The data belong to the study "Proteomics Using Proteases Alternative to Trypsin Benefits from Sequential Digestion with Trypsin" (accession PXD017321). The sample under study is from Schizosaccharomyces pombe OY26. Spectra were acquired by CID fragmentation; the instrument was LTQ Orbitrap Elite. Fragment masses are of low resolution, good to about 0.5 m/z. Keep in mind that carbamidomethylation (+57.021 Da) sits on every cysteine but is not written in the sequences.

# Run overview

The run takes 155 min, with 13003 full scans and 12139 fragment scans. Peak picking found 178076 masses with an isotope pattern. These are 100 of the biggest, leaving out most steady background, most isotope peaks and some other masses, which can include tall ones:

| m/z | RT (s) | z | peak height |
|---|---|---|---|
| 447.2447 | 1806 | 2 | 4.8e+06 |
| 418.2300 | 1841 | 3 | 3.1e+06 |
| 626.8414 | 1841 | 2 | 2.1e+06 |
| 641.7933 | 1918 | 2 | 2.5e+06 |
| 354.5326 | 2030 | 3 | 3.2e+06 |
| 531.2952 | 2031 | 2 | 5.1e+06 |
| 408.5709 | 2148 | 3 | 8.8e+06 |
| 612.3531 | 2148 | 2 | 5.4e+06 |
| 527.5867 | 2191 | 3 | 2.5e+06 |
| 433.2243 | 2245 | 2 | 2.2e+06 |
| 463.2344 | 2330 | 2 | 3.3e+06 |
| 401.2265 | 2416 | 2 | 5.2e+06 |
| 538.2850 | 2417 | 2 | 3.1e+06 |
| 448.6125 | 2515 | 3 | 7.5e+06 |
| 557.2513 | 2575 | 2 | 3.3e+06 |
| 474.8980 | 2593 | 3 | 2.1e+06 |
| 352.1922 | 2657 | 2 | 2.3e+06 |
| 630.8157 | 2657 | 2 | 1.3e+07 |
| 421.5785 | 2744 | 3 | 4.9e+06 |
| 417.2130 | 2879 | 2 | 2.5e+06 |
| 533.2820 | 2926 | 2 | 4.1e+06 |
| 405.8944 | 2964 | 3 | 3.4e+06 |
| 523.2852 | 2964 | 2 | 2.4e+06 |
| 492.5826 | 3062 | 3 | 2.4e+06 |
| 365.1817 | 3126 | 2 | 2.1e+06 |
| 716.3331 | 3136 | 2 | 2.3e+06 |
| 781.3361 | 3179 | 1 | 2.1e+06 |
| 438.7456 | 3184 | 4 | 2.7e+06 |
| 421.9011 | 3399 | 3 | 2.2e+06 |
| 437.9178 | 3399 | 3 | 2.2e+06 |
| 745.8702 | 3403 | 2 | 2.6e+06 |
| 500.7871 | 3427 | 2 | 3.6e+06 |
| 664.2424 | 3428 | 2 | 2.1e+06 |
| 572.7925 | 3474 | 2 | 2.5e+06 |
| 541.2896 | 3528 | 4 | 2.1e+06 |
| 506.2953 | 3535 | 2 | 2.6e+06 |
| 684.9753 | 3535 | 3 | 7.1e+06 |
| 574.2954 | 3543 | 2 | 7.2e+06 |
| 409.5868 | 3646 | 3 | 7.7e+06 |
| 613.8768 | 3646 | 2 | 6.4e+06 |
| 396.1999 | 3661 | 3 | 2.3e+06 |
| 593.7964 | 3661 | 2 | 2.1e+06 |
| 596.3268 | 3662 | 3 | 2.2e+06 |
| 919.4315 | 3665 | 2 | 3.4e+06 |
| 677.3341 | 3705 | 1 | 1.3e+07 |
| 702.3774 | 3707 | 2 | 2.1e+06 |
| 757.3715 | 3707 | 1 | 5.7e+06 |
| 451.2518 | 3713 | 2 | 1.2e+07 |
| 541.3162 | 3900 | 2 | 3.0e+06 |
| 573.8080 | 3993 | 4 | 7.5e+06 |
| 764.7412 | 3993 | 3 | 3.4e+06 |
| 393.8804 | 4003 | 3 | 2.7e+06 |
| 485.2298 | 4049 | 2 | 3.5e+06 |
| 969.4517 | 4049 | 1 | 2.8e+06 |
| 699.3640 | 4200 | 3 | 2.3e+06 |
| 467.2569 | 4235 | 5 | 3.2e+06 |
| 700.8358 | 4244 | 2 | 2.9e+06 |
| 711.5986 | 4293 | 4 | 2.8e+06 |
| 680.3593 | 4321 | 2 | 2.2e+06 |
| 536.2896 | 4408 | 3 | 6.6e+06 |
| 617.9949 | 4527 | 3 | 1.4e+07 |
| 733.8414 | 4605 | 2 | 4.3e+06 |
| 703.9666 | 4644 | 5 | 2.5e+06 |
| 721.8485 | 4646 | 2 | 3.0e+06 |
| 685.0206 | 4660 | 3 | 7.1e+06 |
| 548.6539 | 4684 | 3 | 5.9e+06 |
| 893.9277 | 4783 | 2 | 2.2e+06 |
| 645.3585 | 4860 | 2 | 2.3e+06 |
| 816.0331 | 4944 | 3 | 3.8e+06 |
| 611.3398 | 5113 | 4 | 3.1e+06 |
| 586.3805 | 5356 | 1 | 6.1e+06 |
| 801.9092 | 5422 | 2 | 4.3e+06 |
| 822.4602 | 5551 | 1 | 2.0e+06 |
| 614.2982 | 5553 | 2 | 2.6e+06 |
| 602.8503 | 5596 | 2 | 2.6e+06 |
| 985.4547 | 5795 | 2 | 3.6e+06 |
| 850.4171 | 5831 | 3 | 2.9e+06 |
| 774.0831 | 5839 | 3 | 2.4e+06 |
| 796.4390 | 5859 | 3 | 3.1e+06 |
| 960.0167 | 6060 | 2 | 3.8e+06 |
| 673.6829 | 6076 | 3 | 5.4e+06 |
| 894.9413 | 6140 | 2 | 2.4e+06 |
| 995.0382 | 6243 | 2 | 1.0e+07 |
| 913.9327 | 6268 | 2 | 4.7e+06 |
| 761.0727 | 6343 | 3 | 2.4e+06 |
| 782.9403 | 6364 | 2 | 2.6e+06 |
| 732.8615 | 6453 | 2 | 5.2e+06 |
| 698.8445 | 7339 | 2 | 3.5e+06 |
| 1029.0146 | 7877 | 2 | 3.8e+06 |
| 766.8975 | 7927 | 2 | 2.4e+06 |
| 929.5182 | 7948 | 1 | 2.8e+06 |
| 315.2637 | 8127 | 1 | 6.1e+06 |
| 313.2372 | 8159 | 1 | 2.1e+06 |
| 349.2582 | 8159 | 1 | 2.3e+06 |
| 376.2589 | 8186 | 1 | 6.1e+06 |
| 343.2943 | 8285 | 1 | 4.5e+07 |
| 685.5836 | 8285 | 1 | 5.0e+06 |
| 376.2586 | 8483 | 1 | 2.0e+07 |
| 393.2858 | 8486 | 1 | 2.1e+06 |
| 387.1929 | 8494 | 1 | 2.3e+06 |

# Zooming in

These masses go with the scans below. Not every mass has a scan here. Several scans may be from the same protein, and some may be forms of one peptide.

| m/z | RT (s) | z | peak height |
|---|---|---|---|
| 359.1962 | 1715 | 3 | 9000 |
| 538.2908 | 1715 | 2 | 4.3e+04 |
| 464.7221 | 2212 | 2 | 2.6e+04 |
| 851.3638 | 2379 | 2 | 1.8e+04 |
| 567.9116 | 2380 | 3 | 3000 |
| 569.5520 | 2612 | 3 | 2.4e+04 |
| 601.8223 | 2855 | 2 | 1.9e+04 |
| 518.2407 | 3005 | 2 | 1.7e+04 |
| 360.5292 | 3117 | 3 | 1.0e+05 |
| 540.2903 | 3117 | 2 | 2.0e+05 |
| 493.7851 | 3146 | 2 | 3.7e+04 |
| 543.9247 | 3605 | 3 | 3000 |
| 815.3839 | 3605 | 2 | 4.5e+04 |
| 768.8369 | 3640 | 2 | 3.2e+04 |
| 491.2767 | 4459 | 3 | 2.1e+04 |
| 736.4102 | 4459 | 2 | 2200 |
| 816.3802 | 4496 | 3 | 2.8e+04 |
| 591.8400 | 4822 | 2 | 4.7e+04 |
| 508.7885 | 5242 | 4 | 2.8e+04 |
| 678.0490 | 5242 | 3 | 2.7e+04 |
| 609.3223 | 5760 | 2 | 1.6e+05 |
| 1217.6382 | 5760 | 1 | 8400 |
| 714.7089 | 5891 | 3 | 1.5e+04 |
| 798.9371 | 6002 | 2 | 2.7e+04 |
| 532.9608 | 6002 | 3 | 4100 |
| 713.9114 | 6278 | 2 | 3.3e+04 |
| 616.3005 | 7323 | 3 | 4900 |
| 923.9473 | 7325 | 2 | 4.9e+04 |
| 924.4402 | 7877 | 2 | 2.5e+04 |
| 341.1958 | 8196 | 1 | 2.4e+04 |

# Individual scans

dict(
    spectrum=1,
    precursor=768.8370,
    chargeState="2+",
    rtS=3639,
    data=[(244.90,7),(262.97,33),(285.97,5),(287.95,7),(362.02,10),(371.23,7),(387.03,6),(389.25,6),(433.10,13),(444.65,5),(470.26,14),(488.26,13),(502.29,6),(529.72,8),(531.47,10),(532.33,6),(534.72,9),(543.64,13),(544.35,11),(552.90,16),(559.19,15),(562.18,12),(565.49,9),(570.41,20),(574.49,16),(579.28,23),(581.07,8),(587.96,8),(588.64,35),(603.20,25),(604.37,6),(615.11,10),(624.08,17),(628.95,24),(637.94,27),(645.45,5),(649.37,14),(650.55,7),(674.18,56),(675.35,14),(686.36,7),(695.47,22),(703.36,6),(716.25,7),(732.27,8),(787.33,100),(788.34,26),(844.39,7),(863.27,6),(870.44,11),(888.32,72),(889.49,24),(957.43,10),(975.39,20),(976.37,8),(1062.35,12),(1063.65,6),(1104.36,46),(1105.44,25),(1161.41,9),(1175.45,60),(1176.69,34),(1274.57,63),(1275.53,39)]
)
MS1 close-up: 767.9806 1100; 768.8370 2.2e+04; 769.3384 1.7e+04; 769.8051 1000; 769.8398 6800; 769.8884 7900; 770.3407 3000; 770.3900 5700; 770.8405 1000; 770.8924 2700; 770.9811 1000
Ions assigned:
y2 262.97
y3 362.02
y4 433.10
b8^2 444.65
b9^2 488.26
b10^2 552.90
b5 559.19
y5 562.18
b12^2 637.94
b6 674.18
b6 M+1 675.35
b13^2 695.47
y7-H2O 732.27
b7 787.33
b7 M+1 788.34
y8 863.27
b8 888.32
b8 M+1 889.49
b9-H2O 957.43
b9 975.39
b9 M+1 976.37
b10 1104.36
b10 M+1 1105.44
b11 1175.45
b12 1274.57
b12 M+1 1275.53
Suggested sequence: ARDSEDITSEAVDE (99%)
Protein: Actin-depolymerizing factor gmf1 (gmf1, O13808)

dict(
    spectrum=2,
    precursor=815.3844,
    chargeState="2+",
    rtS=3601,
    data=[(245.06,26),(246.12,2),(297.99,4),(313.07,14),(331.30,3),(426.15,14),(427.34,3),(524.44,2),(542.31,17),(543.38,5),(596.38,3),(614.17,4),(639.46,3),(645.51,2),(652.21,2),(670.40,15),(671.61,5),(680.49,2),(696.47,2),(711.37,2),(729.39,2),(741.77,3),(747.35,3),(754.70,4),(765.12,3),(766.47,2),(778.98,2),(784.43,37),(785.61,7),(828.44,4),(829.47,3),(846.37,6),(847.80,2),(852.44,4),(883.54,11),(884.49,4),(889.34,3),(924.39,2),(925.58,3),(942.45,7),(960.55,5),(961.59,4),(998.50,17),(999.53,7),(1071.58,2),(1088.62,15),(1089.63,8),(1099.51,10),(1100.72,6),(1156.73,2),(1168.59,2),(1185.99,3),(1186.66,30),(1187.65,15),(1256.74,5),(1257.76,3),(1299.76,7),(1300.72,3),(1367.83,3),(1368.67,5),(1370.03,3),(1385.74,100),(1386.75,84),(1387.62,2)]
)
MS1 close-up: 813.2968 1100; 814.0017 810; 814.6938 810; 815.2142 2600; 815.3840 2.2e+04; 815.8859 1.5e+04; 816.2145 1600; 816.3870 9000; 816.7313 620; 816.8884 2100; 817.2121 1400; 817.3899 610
Ions assigned:
y2 245.06
b3-H2O 313.07
b3 331.30
b4-H2O 426.15
y5 542.31
y5 M+1 543.38
y6 670.40
b7-H2O 729.39
b7 747.35
y7-H2O 766.47
y7 784.43
y7 M+1 785.61
b8-H2O 828.44
b8 846.37
y8 883.54
y8 M+1 884.49
b9-H2O 942.45
b9 960.55
b9 M+1 961.59
y9 998.50
y9 M+1 999.53
b10-NH3 1071.58
b10 1088.62
b10 M+1 1089.63
y10 1099.51
y11 1186.66
y11 M+1 1187.65
b12 1256.74
b12 M+1 1257.76
y12 1299.76
y12 M+1 1300.72
b13-H2O 1367.83
b13-NH3 1368.67
b13 1385.74
b13 M+1 1386.75
Suggested sequence: NDTISTDVNKPAEPE (99%)
Protein: Protein mlo1 (mlo1, O74871)

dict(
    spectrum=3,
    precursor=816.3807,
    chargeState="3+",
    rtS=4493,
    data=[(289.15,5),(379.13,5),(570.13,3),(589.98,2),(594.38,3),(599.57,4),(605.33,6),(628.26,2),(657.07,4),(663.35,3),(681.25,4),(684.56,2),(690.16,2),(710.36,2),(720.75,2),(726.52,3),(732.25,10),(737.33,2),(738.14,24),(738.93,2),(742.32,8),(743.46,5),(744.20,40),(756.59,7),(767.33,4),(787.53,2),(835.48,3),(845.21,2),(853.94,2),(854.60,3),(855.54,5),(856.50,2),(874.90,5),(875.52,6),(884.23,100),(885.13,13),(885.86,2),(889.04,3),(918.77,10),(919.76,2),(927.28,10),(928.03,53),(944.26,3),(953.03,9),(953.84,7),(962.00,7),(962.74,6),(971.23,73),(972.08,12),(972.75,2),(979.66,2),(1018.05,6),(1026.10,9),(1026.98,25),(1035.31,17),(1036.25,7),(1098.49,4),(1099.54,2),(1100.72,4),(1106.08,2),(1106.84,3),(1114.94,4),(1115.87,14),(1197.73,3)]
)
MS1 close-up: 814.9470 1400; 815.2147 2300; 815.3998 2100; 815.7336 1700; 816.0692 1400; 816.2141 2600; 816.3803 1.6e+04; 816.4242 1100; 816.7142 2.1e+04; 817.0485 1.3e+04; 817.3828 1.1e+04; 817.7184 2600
Ions assigned:
b3 379.13
b5 594.38
y5 605.33
y11^2 657.07
b6-H2O 663.35
b6 681.25
y6 742.32
y6 M+1 743.46
y13^2 756.59
y15^2 835.48
y7 855.54
y7 M+1 856.50
y16^2 884.23
y17-H2O^2 or y17-NH3^2 918.77
y17^2 927.28
y18^2 971.23
y19-H2O^2 1026.10
y19^2 1035.31
y20^2 1114.94
y10 1197.73
Suggested sequence: AFCQSSPASAQDVQDLHTRLSE (99%)
Protein: BAG family molecular chaperone regulator 1B (bag102, O59739)

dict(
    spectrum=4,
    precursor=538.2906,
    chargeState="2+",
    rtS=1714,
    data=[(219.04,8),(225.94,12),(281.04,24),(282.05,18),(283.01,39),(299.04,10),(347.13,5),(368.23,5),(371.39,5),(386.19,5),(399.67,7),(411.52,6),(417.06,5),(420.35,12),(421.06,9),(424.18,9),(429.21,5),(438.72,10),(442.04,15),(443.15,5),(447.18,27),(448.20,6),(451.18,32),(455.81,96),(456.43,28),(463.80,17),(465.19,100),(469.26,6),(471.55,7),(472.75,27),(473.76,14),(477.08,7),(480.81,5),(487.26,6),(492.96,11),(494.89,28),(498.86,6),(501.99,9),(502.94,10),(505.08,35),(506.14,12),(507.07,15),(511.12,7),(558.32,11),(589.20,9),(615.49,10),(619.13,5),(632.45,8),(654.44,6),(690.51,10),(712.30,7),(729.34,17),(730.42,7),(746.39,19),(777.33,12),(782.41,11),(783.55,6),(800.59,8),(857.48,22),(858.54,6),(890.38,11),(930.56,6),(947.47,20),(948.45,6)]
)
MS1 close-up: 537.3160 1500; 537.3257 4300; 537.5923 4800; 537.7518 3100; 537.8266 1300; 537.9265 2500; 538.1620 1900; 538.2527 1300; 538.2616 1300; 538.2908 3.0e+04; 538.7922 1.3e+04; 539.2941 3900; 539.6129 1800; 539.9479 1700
Ions assigned:
y2 219.04
b3 299.04
y3 347.13
b4-H2O 368.23
b4 386.19
b10^2 or y10-H2O^2 465.19
b5-H2O 469.26
b5 487.26
b6 558.32
y6 589.20
b8-NH3 712.30
b8 729.34
b8 M+1 730.42
y8 777.33
b9 857.48
b9 M+1 858.54
y9 890.38
y10 947.47
y10 M+1 948.45
Suggested sequence: KGLSTAGNKAE (99%)
Protein: Protein mlo1 (mlo1, O74871)

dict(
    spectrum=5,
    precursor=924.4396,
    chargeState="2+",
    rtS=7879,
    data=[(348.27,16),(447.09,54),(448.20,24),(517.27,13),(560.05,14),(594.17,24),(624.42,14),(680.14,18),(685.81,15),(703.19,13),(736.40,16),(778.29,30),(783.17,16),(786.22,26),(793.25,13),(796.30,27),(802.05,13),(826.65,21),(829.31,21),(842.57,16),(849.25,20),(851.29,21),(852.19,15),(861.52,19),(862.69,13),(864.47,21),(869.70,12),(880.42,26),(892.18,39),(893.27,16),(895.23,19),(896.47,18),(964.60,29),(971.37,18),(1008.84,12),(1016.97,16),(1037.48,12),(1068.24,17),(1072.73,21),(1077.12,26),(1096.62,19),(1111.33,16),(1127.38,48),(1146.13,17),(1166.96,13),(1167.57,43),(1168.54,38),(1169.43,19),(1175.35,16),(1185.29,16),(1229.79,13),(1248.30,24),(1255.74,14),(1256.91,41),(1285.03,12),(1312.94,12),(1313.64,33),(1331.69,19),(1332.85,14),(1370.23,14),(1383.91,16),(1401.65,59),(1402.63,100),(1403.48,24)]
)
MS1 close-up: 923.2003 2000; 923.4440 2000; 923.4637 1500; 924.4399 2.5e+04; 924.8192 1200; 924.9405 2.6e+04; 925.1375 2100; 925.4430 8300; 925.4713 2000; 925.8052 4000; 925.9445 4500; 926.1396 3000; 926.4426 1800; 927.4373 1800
Ions assigned:
y4 447.09
b5 517.27
y5 594.17
b10 1167.57
b10 M+1 1168.54
y11 1331.69
y11 M+1 1332.85
b12 1401.65
y12 1402.63
y12 M+1 1403.48
Suggested sequence: N[Deamidated]GCLAFLKYVSFPAME (75%)
Protein: Tyrosine--tRNA ligase, cytoplasmic (tys1, O14055), if the peptide is right

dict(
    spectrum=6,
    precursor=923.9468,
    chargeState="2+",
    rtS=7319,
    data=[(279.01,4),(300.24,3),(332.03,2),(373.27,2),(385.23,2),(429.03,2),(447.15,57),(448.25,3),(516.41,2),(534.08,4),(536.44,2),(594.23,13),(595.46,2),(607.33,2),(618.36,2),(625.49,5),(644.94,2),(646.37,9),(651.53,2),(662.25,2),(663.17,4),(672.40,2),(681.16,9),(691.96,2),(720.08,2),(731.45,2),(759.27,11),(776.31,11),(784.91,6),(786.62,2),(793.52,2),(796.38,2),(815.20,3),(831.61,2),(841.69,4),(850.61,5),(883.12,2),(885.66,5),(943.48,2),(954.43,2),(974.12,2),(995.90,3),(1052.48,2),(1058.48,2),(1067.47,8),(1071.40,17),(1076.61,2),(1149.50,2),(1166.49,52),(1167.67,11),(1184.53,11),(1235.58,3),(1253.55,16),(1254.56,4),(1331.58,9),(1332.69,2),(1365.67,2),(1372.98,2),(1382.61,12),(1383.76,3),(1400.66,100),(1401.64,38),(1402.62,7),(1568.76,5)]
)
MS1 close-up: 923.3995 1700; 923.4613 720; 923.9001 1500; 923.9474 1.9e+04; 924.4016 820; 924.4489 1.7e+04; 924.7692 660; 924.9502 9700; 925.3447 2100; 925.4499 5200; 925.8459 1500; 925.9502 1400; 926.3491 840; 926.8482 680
Ions assigned:
y2 279.01
y4-H2O 429.03
y4 447.15
y4 M+1 448.25
y5 594.23
b6-NH3 646.37
y6 681.16
b7-NH3 759.27
b7 776.31
b14^2 784.91
y8 943.48
b9 1067.47
y9 1071.40
b10-NH3 1149.50
b10 1166.49
b10 M+1 1167.67
y10 1184.53
b11-H2O 1235.58
b11 1253.55
b11 M+1 1254.56
y11 1331.58
y11 M+1 1332.69
b12-H2O 1382.61
b12-H2O M+1 1383.76
b12 1400.66
b12 M+1 1401.64
b14 1568.76
Suggested sequence: NGCLAFLKYVSFPAME (99%)
Protein: Tyrosine--tRNA ligase, cytoplasmic (tys1, O14055)

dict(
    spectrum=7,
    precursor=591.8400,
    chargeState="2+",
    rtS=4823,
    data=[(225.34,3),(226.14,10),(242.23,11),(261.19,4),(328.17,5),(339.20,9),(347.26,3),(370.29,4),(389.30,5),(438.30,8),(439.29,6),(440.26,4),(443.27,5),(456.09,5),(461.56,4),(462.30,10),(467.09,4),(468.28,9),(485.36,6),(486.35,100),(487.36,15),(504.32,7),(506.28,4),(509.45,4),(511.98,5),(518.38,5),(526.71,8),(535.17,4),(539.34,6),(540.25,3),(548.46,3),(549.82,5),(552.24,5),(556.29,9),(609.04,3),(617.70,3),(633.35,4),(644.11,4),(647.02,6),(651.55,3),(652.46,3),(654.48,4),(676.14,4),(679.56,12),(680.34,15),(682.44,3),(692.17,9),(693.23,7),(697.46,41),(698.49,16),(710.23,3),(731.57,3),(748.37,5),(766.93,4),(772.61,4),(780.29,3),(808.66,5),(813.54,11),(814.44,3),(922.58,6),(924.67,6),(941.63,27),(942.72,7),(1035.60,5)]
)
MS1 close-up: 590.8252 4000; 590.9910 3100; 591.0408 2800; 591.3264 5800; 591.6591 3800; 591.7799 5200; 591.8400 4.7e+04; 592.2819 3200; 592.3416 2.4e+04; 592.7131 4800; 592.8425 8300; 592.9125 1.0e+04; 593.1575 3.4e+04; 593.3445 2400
Ions assigned:
b2 242.23
y2 261.19
b3 370.29
y3 389.30
b4-NH3 468.28
b4 485.36
y4 486.35
y4 M+1 487.36
b6-H2O 679.56
b6-NH3 680.34
b6 697.46
y6 698.49
y7 813.54
y7 M+1 814.44
b8 922.58
y8 941.63
y8 M+1 942.72
b9 1035.60
Suggested sequence: LQQDLVPKIE (99%)
Protein: BAG family molecular chaperone regulator 1B (bag102, O59739)

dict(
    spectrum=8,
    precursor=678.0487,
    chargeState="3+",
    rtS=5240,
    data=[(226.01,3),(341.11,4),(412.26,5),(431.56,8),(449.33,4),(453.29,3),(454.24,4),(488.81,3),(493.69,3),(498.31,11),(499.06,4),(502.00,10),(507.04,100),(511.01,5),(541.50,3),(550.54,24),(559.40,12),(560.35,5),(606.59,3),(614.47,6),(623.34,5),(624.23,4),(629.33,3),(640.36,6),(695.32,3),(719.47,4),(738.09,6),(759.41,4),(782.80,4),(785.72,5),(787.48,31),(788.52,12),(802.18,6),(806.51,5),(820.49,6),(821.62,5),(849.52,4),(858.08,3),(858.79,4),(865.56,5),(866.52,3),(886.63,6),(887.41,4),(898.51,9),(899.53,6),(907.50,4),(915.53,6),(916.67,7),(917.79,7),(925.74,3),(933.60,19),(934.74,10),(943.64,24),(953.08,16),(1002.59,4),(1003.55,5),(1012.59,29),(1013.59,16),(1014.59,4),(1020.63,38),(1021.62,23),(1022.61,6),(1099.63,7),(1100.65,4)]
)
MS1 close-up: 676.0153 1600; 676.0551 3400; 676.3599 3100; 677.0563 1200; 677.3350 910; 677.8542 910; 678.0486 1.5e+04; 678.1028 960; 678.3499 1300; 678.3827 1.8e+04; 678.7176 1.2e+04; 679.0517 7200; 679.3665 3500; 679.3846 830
Ions assigned:
b9-H2O^2 502.00
y9^2 507.04
b9^2 511.01
y10^2 or b10-H2O^2 550.54
y5 559.40
y5 M+1 560.35
b6 719.47
y7 787.48
y7 M+1 788.52
b7 820.49
b15^2 858.08
b16^2 886.63
y8-NH3 898.51
y8-NH3 M+1 899.53
b8 933.60
b8 M+1 934.74
b9-H2O 1002.59
y9 1012.59
y9 M+1 1013.59
b9 1020.63
b9 M+1 1021.62
Suggested sequence: KAYKDLTLSPQDLKLGLE (99%)
Protein: Tyrosine--tRNA ligase, cytoplasmic (tys1, O14055)

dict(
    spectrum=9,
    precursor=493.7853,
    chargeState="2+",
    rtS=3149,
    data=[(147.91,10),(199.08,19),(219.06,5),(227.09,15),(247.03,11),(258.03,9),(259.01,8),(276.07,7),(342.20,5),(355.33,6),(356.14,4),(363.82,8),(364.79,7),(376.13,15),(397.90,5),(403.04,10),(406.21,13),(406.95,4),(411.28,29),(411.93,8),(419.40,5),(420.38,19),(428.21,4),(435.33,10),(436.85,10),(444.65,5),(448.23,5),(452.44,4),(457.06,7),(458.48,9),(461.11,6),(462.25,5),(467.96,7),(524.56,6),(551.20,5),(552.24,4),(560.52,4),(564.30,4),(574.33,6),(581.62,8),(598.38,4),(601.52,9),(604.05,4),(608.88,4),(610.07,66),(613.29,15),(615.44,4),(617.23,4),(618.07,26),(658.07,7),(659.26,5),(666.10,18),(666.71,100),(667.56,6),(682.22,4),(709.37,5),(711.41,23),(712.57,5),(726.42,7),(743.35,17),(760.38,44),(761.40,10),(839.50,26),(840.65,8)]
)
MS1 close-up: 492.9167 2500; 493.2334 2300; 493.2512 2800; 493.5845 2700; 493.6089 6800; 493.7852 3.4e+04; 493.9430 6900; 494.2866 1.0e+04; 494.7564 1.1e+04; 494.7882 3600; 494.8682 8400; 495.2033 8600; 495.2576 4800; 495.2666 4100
Ions assigned:
y1 147.91
a2 199.08
b2 227.09
y2-H2O 258.03
y2 276.07
b7^2 420.38
b5 598.38
b6 711.41
b6 M+1 712.57
y6-NH3 743.35
y6 760.38
y6 M+1 761.40
b7 839.50
b7 M+1 840.65
Suggested sequence: LITRNLQE (99%)
Protein: Tyrosine--tRNA ligase, cytoplasmic (tys1, O14055)

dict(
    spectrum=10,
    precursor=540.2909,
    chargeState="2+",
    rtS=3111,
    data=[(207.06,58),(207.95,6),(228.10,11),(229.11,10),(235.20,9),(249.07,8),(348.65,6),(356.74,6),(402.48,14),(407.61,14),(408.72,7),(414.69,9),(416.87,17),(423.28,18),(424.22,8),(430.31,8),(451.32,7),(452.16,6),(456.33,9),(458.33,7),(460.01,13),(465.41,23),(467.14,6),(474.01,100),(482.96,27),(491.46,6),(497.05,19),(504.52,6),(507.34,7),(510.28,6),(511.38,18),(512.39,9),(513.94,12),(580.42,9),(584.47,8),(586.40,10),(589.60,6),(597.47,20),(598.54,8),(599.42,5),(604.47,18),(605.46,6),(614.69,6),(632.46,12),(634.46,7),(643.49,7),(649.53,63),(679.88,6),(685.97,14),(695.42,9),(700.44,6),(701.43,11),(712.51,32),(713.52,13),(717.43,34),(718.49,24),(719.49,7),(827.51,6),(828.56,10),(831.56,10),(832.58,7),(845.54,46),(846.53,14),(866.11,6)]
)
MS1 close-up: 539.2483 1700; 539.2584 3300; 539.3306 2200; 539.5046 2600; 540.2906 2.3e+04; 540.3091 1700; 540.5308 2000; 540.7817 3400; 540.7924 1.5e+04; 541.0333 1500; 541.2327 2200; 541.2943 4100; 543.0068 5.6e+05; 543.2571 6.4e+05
Ions assigned:
a2 207.06
b2 235.20
y2 249.07
y7^2 423.28
y4-H2O 458.33
b8^2 474.01
b4 491.46
y8^2 497.05
b5-H2O 586.40
b5 604.47
b5 M+1 605.46
b6-NH3 701.43
y6 717.43
y7-H2O 827.51
y7-NH3 828.56
b7 831.56
y7 845.54
y7 M+1 846.53
Suggested sequence: SFKKLNLDD (99%)
Protein: Tyrosine--tRNA ligase, cytoplasmic (tys1, O14055)

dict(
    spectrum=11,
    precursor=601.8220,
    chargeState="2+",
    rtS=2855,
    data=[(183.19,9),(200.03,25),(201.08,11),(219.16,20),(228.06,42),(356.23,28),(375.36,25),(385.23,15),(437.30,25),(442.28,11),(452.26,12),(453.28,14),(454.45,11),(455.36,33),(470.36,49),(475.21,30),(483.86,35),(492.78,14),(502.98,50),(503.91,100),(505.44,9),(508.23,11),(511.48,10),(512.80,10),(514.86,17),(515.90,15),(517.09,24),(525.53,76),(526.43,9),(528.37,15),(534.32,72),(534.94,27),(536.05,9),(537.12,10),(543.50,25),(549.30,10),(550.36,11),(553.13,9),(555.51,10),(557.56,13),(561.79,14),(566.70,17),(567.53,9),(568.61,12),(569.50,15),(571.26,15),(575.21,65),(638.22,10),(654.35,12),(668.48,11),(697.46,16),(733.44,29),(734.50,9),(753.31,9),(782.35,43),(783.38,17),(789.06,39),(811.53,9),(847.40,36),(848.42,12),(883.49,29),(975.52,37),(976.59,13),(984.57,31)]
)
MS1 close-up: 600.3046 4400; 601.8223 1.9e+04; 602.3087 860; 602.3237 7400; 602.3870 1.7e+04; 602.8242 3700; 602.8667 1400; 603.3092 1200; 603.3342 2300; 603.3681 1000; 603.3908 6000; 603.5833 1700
Ions assigned:
y2 219.16
b2 228.06
b3 356.23
a4 442.28
b4-H2O 452.26
b4-NH3 453.28
b4 470.36
y5 549.30
b5-NH3 550.36
b6 654.35
y7 733.44
y7 M+1 734.50
b7 782.35
b7 M+1 783.38
y8 847.40
y8 M+1 848.42
b8 883.49
y9 975.52
y9 M+1 976.59
b9 984.57
Suggested sequence: NLKNPSQTTTV (99%)
Protein: Uncharacterized protein C211.03 (SPBC211.03c, Q9P7R8)

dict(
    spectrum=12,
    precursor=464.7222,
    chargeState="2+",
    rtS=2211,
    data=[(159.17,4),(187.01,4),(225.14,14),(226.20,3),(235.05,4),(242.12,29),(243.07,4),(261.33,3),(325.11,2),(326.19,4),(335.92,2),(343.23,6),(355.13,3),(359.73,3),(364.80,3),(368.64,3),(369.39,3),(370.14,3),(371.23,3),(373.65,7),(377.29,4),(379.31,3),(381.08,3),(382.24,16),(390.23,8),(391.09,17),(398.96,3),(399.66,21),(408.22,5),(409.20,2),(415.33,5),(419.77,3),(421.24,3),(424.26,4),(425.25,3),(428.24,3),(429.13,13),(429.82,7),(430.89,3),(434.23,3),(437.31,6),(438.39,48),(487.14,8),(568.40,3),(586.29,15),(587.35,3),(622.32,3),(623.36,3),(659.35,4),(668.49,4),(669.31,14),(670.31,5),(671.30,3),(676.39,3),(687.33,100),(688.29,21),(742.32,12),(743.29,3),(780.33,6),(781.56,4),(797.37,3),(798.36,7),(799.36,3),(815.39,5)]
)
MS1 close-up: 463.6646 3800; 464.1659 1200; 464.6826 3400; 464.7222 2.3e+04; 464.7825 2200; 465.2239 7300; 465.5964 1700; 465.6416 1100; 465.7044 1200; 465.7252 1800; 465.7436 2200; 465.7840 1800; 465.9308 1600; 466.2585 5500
Ions assigned:
b2-NH3 225.14
y2 235.05
b2 242.12
b3-NH3 326.19
b3 343.23
b7-H2O^2 382.24
y7-H2O^2 or y7-NH3^2 399.66
b4-H2O 424.26
y4 487.14
y5 586.29
y5 M+1 587.35
y6-H2O 669.31
y6-H2O M+1 670.31
b6-H2O 676.39
y6 687.33
y6 M+1 688.29
y7-H2O 797.37
y7-NH3 798.36
y7-NH3 M+1 799.36
y7 815.39
Suggested sequence: IQTVDHSE (99%)
Protein: Uncharacterized protein C4F10.09c (SPAC4F10.09c, O36021)

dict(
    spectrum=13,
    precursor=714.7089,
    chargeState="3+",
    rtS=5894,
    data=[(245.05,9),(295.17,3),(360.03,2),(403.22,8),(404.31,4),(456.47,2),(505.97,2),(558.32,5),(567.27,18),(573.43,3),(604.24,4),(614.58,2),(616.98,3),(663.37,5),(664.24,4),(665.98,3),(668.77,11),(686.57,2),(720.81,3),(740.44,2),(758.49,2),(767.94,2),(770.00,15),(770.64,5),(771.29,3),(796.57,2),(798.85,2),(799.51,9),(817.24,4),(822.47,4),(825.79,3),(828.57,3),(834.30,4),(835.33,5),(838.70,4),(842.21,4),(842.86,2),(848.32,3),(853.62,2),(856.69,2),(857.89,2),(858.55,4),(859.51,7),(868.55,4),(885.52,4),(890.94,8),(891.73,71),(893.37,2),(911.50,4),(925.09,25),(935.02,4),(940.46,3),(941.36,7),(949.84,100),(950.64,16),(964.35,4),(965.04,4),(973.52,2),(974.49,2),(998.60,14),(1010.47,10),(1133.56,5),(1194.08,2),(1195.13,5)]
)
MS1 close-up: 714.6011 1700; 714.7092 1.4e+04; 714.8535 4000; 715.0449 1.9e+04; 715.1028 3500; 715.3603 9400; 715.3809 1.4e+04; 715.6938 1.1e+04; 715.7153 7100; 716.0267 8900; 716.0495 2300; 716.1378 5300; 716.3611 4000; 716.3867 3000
Ions assigned:
y2 245.05
y3 360.03
y5 604.24
b6 686.57
b14^2 770.00
b7 799.51
y7 817.24
b16^2 891.73
b17^2 949.84
Suggested sequence: TLLARMIKLDAVNVEDDPE (98%)
Protein: BAG family molecular chaperone regulator 1B (bag102, O59739)

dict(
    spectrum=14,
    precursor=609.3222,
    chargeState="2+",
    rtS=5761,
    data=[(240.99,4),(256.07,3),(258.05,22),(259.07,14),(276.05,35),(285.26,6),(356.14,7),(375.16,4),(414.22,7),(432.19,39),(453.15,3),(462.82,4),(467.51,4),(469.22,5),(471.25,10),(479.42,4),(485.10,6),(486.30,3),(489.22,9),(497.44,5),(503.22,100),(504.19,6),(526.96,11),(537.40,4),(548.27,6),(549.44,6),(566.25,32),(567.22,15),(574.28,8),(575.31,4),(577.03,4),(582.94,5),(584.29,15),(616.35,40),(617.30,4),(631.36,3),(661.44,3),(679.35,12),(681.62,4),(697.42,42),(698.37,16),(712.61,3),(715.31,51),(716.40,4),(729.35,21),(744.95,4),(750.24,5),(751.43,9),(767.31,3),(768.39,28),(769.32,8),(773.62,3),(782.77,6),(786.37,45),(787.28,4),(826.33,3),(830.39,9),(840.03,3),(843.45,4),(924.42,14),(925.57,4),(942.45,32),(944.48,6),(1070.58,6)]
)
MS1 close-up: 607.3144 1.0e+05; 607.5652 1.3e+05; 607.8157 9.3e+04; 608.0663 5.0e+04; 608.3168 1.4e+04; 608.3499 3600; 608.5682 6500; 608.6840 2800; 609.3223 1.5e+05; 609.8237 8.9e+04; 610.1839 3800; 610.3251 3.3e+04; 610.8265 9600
Ions assigned:
b3-H2O 256.07
y2-H2O 258.05
y2 276.05
y3 375.16
y4-H2O 414.22
y4 432.19
b5-H2O 471.25
y5-H2O 485.10
b5 489.22
y5 503.22
y5 M+1 504.19
a6 574.28
b6-H2O 584.29
y6 616.35
y6 M+1 617.30
b7-H2O 697.42
b7-H2O M+1 698.37
b7 715.31
b7 M+1 716.40
y7 729.35
b8-H2O 768.39
b8 786.37
b8 M+1 787.28
b9-NH3 826.33
y8 830.39
b9 843.45
b10-H2O 924.42
b10 942.45
y9 944.48
b11 1070.58
Suggested sequence: SSVNTLLAGVQE (99%)
Protein: Tyrosine--tRNA ligase, cytoplasmic (tys1, O14055)

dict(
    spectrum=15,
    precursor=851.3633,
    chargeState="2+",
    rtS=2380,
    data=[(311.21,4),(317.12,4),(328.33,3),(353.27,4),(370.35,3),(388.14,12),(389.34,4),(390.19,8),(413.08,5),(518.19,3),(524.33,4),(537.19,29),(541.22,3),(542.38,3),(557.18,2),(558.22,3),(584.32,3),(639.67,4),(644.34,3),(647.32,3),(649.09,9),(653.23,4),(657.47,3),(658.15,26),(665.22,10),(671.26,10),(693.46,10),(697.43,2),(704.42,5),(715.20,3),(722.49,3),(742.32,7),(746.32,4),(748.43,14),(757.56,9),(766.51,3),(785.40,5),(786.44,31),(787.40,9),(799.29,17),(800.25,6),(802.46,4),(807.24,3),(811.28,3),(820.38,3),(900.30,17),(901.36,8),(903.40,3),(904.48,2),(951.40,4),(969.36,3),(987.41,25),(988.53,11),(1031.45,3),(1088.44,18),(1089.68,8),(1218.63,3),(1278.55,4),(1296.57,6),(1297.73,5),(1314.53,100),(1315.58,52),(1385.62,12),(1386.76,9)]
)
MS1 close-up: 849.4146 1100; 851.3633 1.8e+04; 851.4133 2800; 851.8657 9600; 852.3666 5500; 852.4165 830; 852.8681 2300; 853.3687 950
Ions assigned:
b3 317.12
b4 388.14
b4 M+1 389.34
y3 413.08
y5-H2O 653.23
y12^2 658.15
y5 671.26
y13^2 693.46
b7-H2O 697.43
b7 715.20
y6 742.32
y14-H2O^2 748.43
y14^2 757.56
b8-NH3 785.40
y7 799.29
y7 M+1 800.25
b8 802.46
y8 900.30
y8 M+1 901.36
b9 903.40
b9 M+1 904.48
y9-H2O 969.36
y9 987.41
y9 M+1 988.53
b11 1031.45
y10 1088.44
y12-H2O 1296.57
y12-H2O M+1 1297.73
y12 1314.53
y12 M+1 1315.58
y13 1385.62
y13 M+1 1386.76
Suggested sequence: TSQAPETSTGAEEHQE (99%)
Protein: Protein mlo1 (mlo1, O74871)

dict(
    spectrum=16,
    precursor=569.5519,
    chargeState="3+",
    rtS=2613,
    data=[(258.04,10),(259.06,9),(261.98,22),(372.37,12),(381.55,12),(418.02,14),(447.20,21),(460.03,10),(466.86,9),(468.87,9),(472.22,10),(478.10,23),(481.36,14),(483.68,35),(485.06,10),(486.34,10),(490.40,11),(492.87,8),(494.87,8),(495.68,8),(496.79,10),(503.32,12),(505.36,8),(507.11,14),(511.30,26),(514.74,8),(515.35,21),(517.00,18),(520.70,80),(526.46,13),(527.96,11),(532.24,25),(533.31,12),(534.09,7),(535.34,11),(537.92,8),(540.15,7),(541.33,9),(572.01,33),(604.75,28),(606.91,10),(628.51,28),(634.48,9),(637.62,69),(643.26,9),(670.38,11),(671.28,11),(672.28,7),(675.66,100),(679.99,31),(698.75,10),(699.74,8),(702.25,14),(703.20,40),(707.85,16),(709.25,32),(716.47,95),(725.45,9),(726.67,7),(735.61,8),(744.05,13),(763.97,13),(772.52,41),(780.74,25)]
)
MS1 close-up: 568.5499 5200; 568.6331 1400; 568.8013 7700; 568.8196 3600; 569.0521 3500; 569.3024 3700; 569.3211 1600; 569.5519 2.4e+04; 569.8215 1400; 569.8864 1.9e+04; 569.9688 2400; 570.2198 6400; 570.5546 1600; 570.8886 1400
Ions assigned: none made
Suggested sequence: unassigned

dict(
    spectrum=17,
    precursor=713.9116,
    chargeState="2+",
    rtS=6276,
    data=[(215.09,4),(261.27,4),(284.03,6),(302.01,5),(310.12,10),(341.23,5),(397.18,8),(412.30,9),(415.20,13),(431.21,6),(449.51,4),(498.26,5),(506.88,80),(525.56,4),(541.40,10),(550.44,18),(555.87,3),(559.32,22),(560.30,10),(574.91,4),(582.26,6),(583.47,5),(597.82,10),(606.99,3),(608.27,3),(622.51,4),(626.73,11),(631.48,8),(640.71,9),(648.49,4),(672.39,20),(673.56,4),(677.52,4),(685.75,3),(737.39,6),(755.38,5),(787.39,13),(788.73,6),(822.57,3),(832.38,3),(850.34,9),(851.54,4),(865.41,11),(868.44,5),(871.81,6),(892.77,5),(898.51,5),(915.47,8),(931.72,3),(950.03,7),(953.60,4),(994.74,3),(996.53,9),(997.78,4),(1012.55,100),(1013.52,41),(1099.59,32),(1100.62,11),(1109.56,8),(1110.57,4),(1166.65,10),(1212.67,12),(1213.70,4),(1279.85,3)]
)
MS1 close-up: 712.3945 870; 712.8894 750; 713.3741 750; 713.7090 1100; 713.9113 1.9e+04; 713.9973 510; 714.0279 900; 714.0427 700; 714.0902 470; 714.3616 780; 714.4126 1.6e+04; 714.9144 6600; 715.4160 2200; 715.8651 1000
Relative to scan 8, this peptide measures about 605.32 Da lighter. Recurring here: that scan's y5, y7, y9 and y9^2. Shifted by that mass: that scan's b7 to 215.09 (b2 here), b9 to 415.20 (b4 here).
Ions assigned:
b2 215.09
b3-H2O 310.12
b4-H2O 397.18
b4 415.20
y4 431.21
y9^2 506.88
y5-H2O or y10-H2O^2 541.40
y10^2 550.44
y5 559.32
y5 M+1 560.30
y11-H2O^2 597.82
y11^2 606.99
b12-H2O^2 631.48
y6 672.39
y6 M+1 673.56
b7-H2O 737.39
b7 755.38
y7 787.39
b8-H2O 850.34
b8 868.44
y8-NH3 898.51
y8 915.47
b9 996.53
y9 1012.55
y9 M+1 1013.52
y10 1099.59
y10 M+1 1100.62
b10 1109.56
b10 M+1 1110.57
b11 1166.65
y11 1212.67
y11 M+1 1213.70
b12 1279.85
Suggested sequence: LTLSPQDLKLGLE (99%)
Protein: Tyrosine--tRNA ligase, cytoplasmic (tys1, O14055)

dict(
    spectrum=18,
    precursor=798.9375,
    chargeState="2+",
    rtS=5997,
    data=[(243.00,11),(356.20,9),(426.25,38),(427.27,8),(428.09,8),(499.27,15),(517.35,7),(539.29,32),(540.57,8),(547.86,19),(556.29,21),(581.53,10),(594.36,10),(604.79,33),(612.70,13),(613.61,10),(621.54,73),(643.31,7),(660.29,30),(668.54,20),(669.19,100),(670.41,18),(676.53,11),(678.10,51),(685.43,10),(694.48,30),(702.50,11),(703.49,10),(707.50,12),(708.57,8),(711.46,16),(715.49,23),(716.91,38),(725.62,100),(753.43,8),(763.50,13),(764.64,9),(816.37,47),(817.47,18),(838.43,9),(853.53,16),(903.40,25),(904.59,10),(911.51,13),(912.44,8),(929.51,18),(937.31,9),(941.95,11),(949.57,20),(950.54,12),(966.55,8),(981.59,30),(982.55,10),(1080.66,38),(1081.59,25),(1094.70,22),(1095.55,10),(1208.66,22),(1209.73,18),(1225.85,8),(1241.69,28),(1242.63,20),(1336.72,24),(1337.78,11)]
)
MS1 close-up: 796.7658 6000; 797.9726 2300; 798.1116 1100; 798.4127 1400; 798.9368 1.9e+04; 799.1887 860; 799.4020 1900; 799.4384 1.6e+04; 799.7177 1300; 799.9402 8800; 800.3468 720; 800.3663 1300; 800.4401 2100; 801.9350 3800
Ions assigned:
b2 243.00
b3 356.20
y4-H2O 499.27
y4 517.35
b11^2 604.79
y11^2 621.54
b12^2 or y12-H2O^2 669.19
b6-H2O 676.53
y12^2 678.10
b6 694.48
b13^2 725.62
a7 753.43
b7-H2O 763.50
y7 816.37
y7 M+1 817.47
y8 903.40
y8 M+1 904.59
b9 949.57
b9 M+1 950.54
b10 1080.66
b10 M+1 1081.59
b11 1208.66
b11 M+1 1209.73
y11 1241.69
y11 M+1 1242.63
b12 1336.72
b12 M+1 1337.78
Suggested sequence: LELPKLSPAMQQIE (99%)
Protein: BAG family molecular chaperone regulator 1B (bag102, O59739)

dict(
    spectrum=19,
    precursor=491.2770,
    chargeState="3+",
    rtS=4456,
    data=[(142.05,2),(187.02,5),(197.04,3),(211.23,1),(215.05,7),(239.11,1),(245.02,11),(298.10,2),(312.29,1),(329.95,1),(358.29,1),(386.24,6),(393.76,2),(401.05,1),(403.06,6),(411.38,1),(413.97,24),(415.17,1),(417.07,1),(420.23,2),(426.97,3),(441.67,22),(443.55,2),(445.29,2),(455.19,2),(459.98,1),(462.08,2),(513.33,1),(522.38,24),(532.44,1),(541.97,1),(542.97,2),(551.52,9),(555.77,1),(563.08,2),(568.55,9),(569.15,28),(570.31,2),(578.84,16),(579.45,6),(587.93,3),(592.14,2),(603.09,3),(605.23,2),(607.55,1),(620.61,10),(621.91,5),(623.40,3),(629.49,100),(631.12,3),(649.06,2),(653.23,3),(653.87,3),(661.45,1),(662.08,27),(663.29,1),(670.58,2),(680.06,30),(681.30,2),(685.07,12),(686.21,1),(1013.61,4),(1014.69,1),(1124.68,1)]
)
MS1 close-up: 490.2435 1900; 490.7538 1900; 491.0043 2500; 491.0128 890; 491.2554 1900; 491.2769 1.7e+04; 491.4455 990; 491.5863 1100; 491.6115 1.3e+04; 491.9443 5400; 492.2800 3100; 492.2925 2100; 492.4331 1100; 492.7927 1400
Ions assigned:
a2 187.02
b2-H2O 197.04
b2 215.05
y2 245.02
b3-H2O 298.10
y6^2 393.76
y11-H2O^3 413.97
y9^2 522.38
y10^2 578.84
y11-H2O^2 620.61
y5 623.40
y11^2 629.49
b12-H2O^2 653.87
y12^2 680.06
Suggested sequence: ITTLASVYHKLPE (99%)
Protein: AP-1 complex subunit beta-1 (apl2, O43079)

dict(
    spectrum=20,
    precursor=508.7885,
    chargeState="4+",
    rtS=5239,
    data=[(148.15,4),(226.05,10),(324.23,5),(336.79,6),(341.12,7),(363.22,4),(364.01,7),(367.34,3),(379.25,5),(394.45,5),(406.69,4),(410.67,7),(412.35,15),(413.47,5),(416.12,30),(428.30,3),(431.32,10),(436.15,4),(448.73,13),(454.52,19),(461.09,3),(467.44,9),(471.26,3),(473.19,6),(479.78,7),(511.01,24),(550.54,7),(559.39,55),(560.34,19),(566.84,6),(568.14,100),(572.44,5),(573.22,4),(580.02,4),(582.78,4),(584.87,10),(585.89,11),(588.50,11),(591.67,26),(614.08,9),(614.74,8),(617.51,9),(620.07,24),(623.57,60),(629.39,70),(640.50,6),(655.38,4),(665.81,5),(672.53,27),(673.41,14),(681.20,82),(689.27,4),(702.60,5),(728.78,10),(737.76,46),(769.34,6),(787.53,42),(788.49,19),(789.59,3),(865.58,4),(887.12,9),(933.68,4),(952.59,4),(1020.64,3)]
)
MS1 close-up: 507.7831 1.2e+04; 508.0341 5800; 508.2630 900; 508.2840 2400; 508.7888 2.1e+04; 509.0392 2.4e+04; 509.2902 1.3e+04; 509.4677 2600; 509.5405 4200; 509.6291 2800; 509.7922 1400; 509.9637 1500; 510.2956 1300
The same neutral mass as scan 8, in a different charge state and at about the same time. The peaks in common include that scan's b8, b9, b9^2, y5 and y7.
Ions assigned:
y1 148.15
y6^2 336.79
b3 363.22
y7^2 394.45
b11^3 416.12
y4 431.32
b12^3 454.52
b8^2 467.44
b9^2 511.01
y5 559.39
y5 M+1 560.34
b5-H2O 588.50
b16^3 591.67
b11^2 623.57
b17^3 629.39
y6 672.53
y6 M+1 673.41
b12^2 681.20
b13^2 737.76
y7 787.53
y7 M+1 788.49
b8 933.68
y17^2 952.59
b9 1020.64
Suggested sequence: KAYKDLTLSPQDLKLGLE (99%)
Protein: Tyrosine--tRNA ligase, cytoplasmic (tys1, O14055)

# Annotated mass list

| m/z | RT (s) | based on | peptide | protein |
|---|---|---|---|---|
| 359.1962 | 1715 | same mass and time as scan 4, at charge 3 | KGLSTAGNKAE | mlo1 |
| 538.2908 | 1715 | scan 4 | KGLSTAGNKAE | mlo1 |
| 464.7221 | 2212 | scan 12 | IQTVDHSE | SPAC4F10.09c |
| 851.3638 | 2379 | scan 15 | TSQAPETSTGAEEHQE | mlo1 |
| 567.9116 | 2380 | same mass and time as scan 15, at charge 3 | TSQAPETSTGAEEHQE | mlo1 |
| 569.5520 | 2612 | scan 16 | not assigned | - |
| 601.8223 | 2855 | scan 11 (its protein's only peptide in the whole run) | NLKNPSQTTTV | SPBC211.03c (rests on one peptide) |
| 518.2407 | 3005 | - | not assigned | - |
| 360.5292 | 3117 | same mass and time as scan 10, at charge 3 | SFKKLNLDD | tys1 |
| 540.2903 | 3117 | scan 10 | SFKKLNLDD | tys1 |
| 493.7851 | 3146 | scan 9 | LITRNLQE | tys1 |
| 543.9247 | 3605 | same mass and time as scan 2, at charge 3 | NDTISTDVNKPAEPE | mlo1 |
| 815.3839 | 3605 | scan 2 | NDTISTDVNKPAEPE | mlo1 |
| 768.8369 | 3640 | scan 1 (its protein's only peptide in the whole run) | ARDSEDITSEAVDE | gmf1 (rests on one peptide) |
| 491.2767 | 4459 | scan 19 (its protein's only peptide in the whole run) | ITTLASVYHKLPE | apl2 (rests on one peptide) |
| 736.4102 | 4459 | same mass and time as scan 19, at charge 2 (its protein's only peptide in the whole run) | ITTLASVYHKLPE | apl2 (rests on one peptide) |
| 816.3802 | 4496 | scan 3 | AFCQSSPASAQDVQDLHTRLSE | bag102 |
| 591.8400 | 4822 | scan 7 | LQQDLVPKIE | bag102 |
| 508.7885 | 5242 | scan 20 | KAYKDLTLSPQDLKLGLE | tys1 |
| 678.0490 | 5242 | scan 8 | KAYKDLTLSPQDLKLGLE | tys1 |
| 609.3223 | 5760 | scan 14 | SSVNTLLAGVQE | tys1 |
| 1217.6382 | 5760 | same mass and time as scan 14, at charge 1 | SSVNTLLAGVQE | tys1 |
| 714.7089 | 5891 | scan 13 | TLLARMIKLDAVNVEDDPE | bag102 |
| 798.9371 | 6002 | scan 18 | LELPKLSPAMQQIE | bag102 |
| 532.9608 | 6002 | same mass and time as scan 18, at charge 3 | LELPKLSPAMQQIE | bag102 |
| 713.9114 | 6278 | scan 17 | LTLSPQDLKLGLE | tys1 |
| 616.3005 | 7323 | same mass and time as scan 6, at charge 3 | NGCLAFLKYVSFPAME | tys1 |
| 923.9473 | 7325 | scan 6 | NGCLAFLKYVSFPAME | tys1 |
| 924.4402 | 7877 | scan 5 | N[Deamidated]GCLAFLKYVSFPAME (uncertain) | tys1, if the peptide is right |
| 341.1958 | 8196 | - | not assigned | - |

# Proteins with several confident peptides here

- Scans 2, 4 and 15: 3 peptides of Protein mlo1 (mlo1, O74871). These scans cover residues 19-29, 70-84 and 109-124 of its 245 residues.
- Scans 3, 7, 13 and 18: 4 peptides of BAG family molecular chaperone regulator 1B (bag102, O59739). These scans cover residues 110-123 and 129-179 of its 206 residues.
- Scans 6, 8, 9, 10, 14, 17 and 20: 6 peptides of Tyrosine--tRNA ligase, cytoplasmic (tys1, O14055). These scans cover residues 11-18, 257-272, 301-330 and 393-401 of its 401 residues. Scan 5 may belong here too.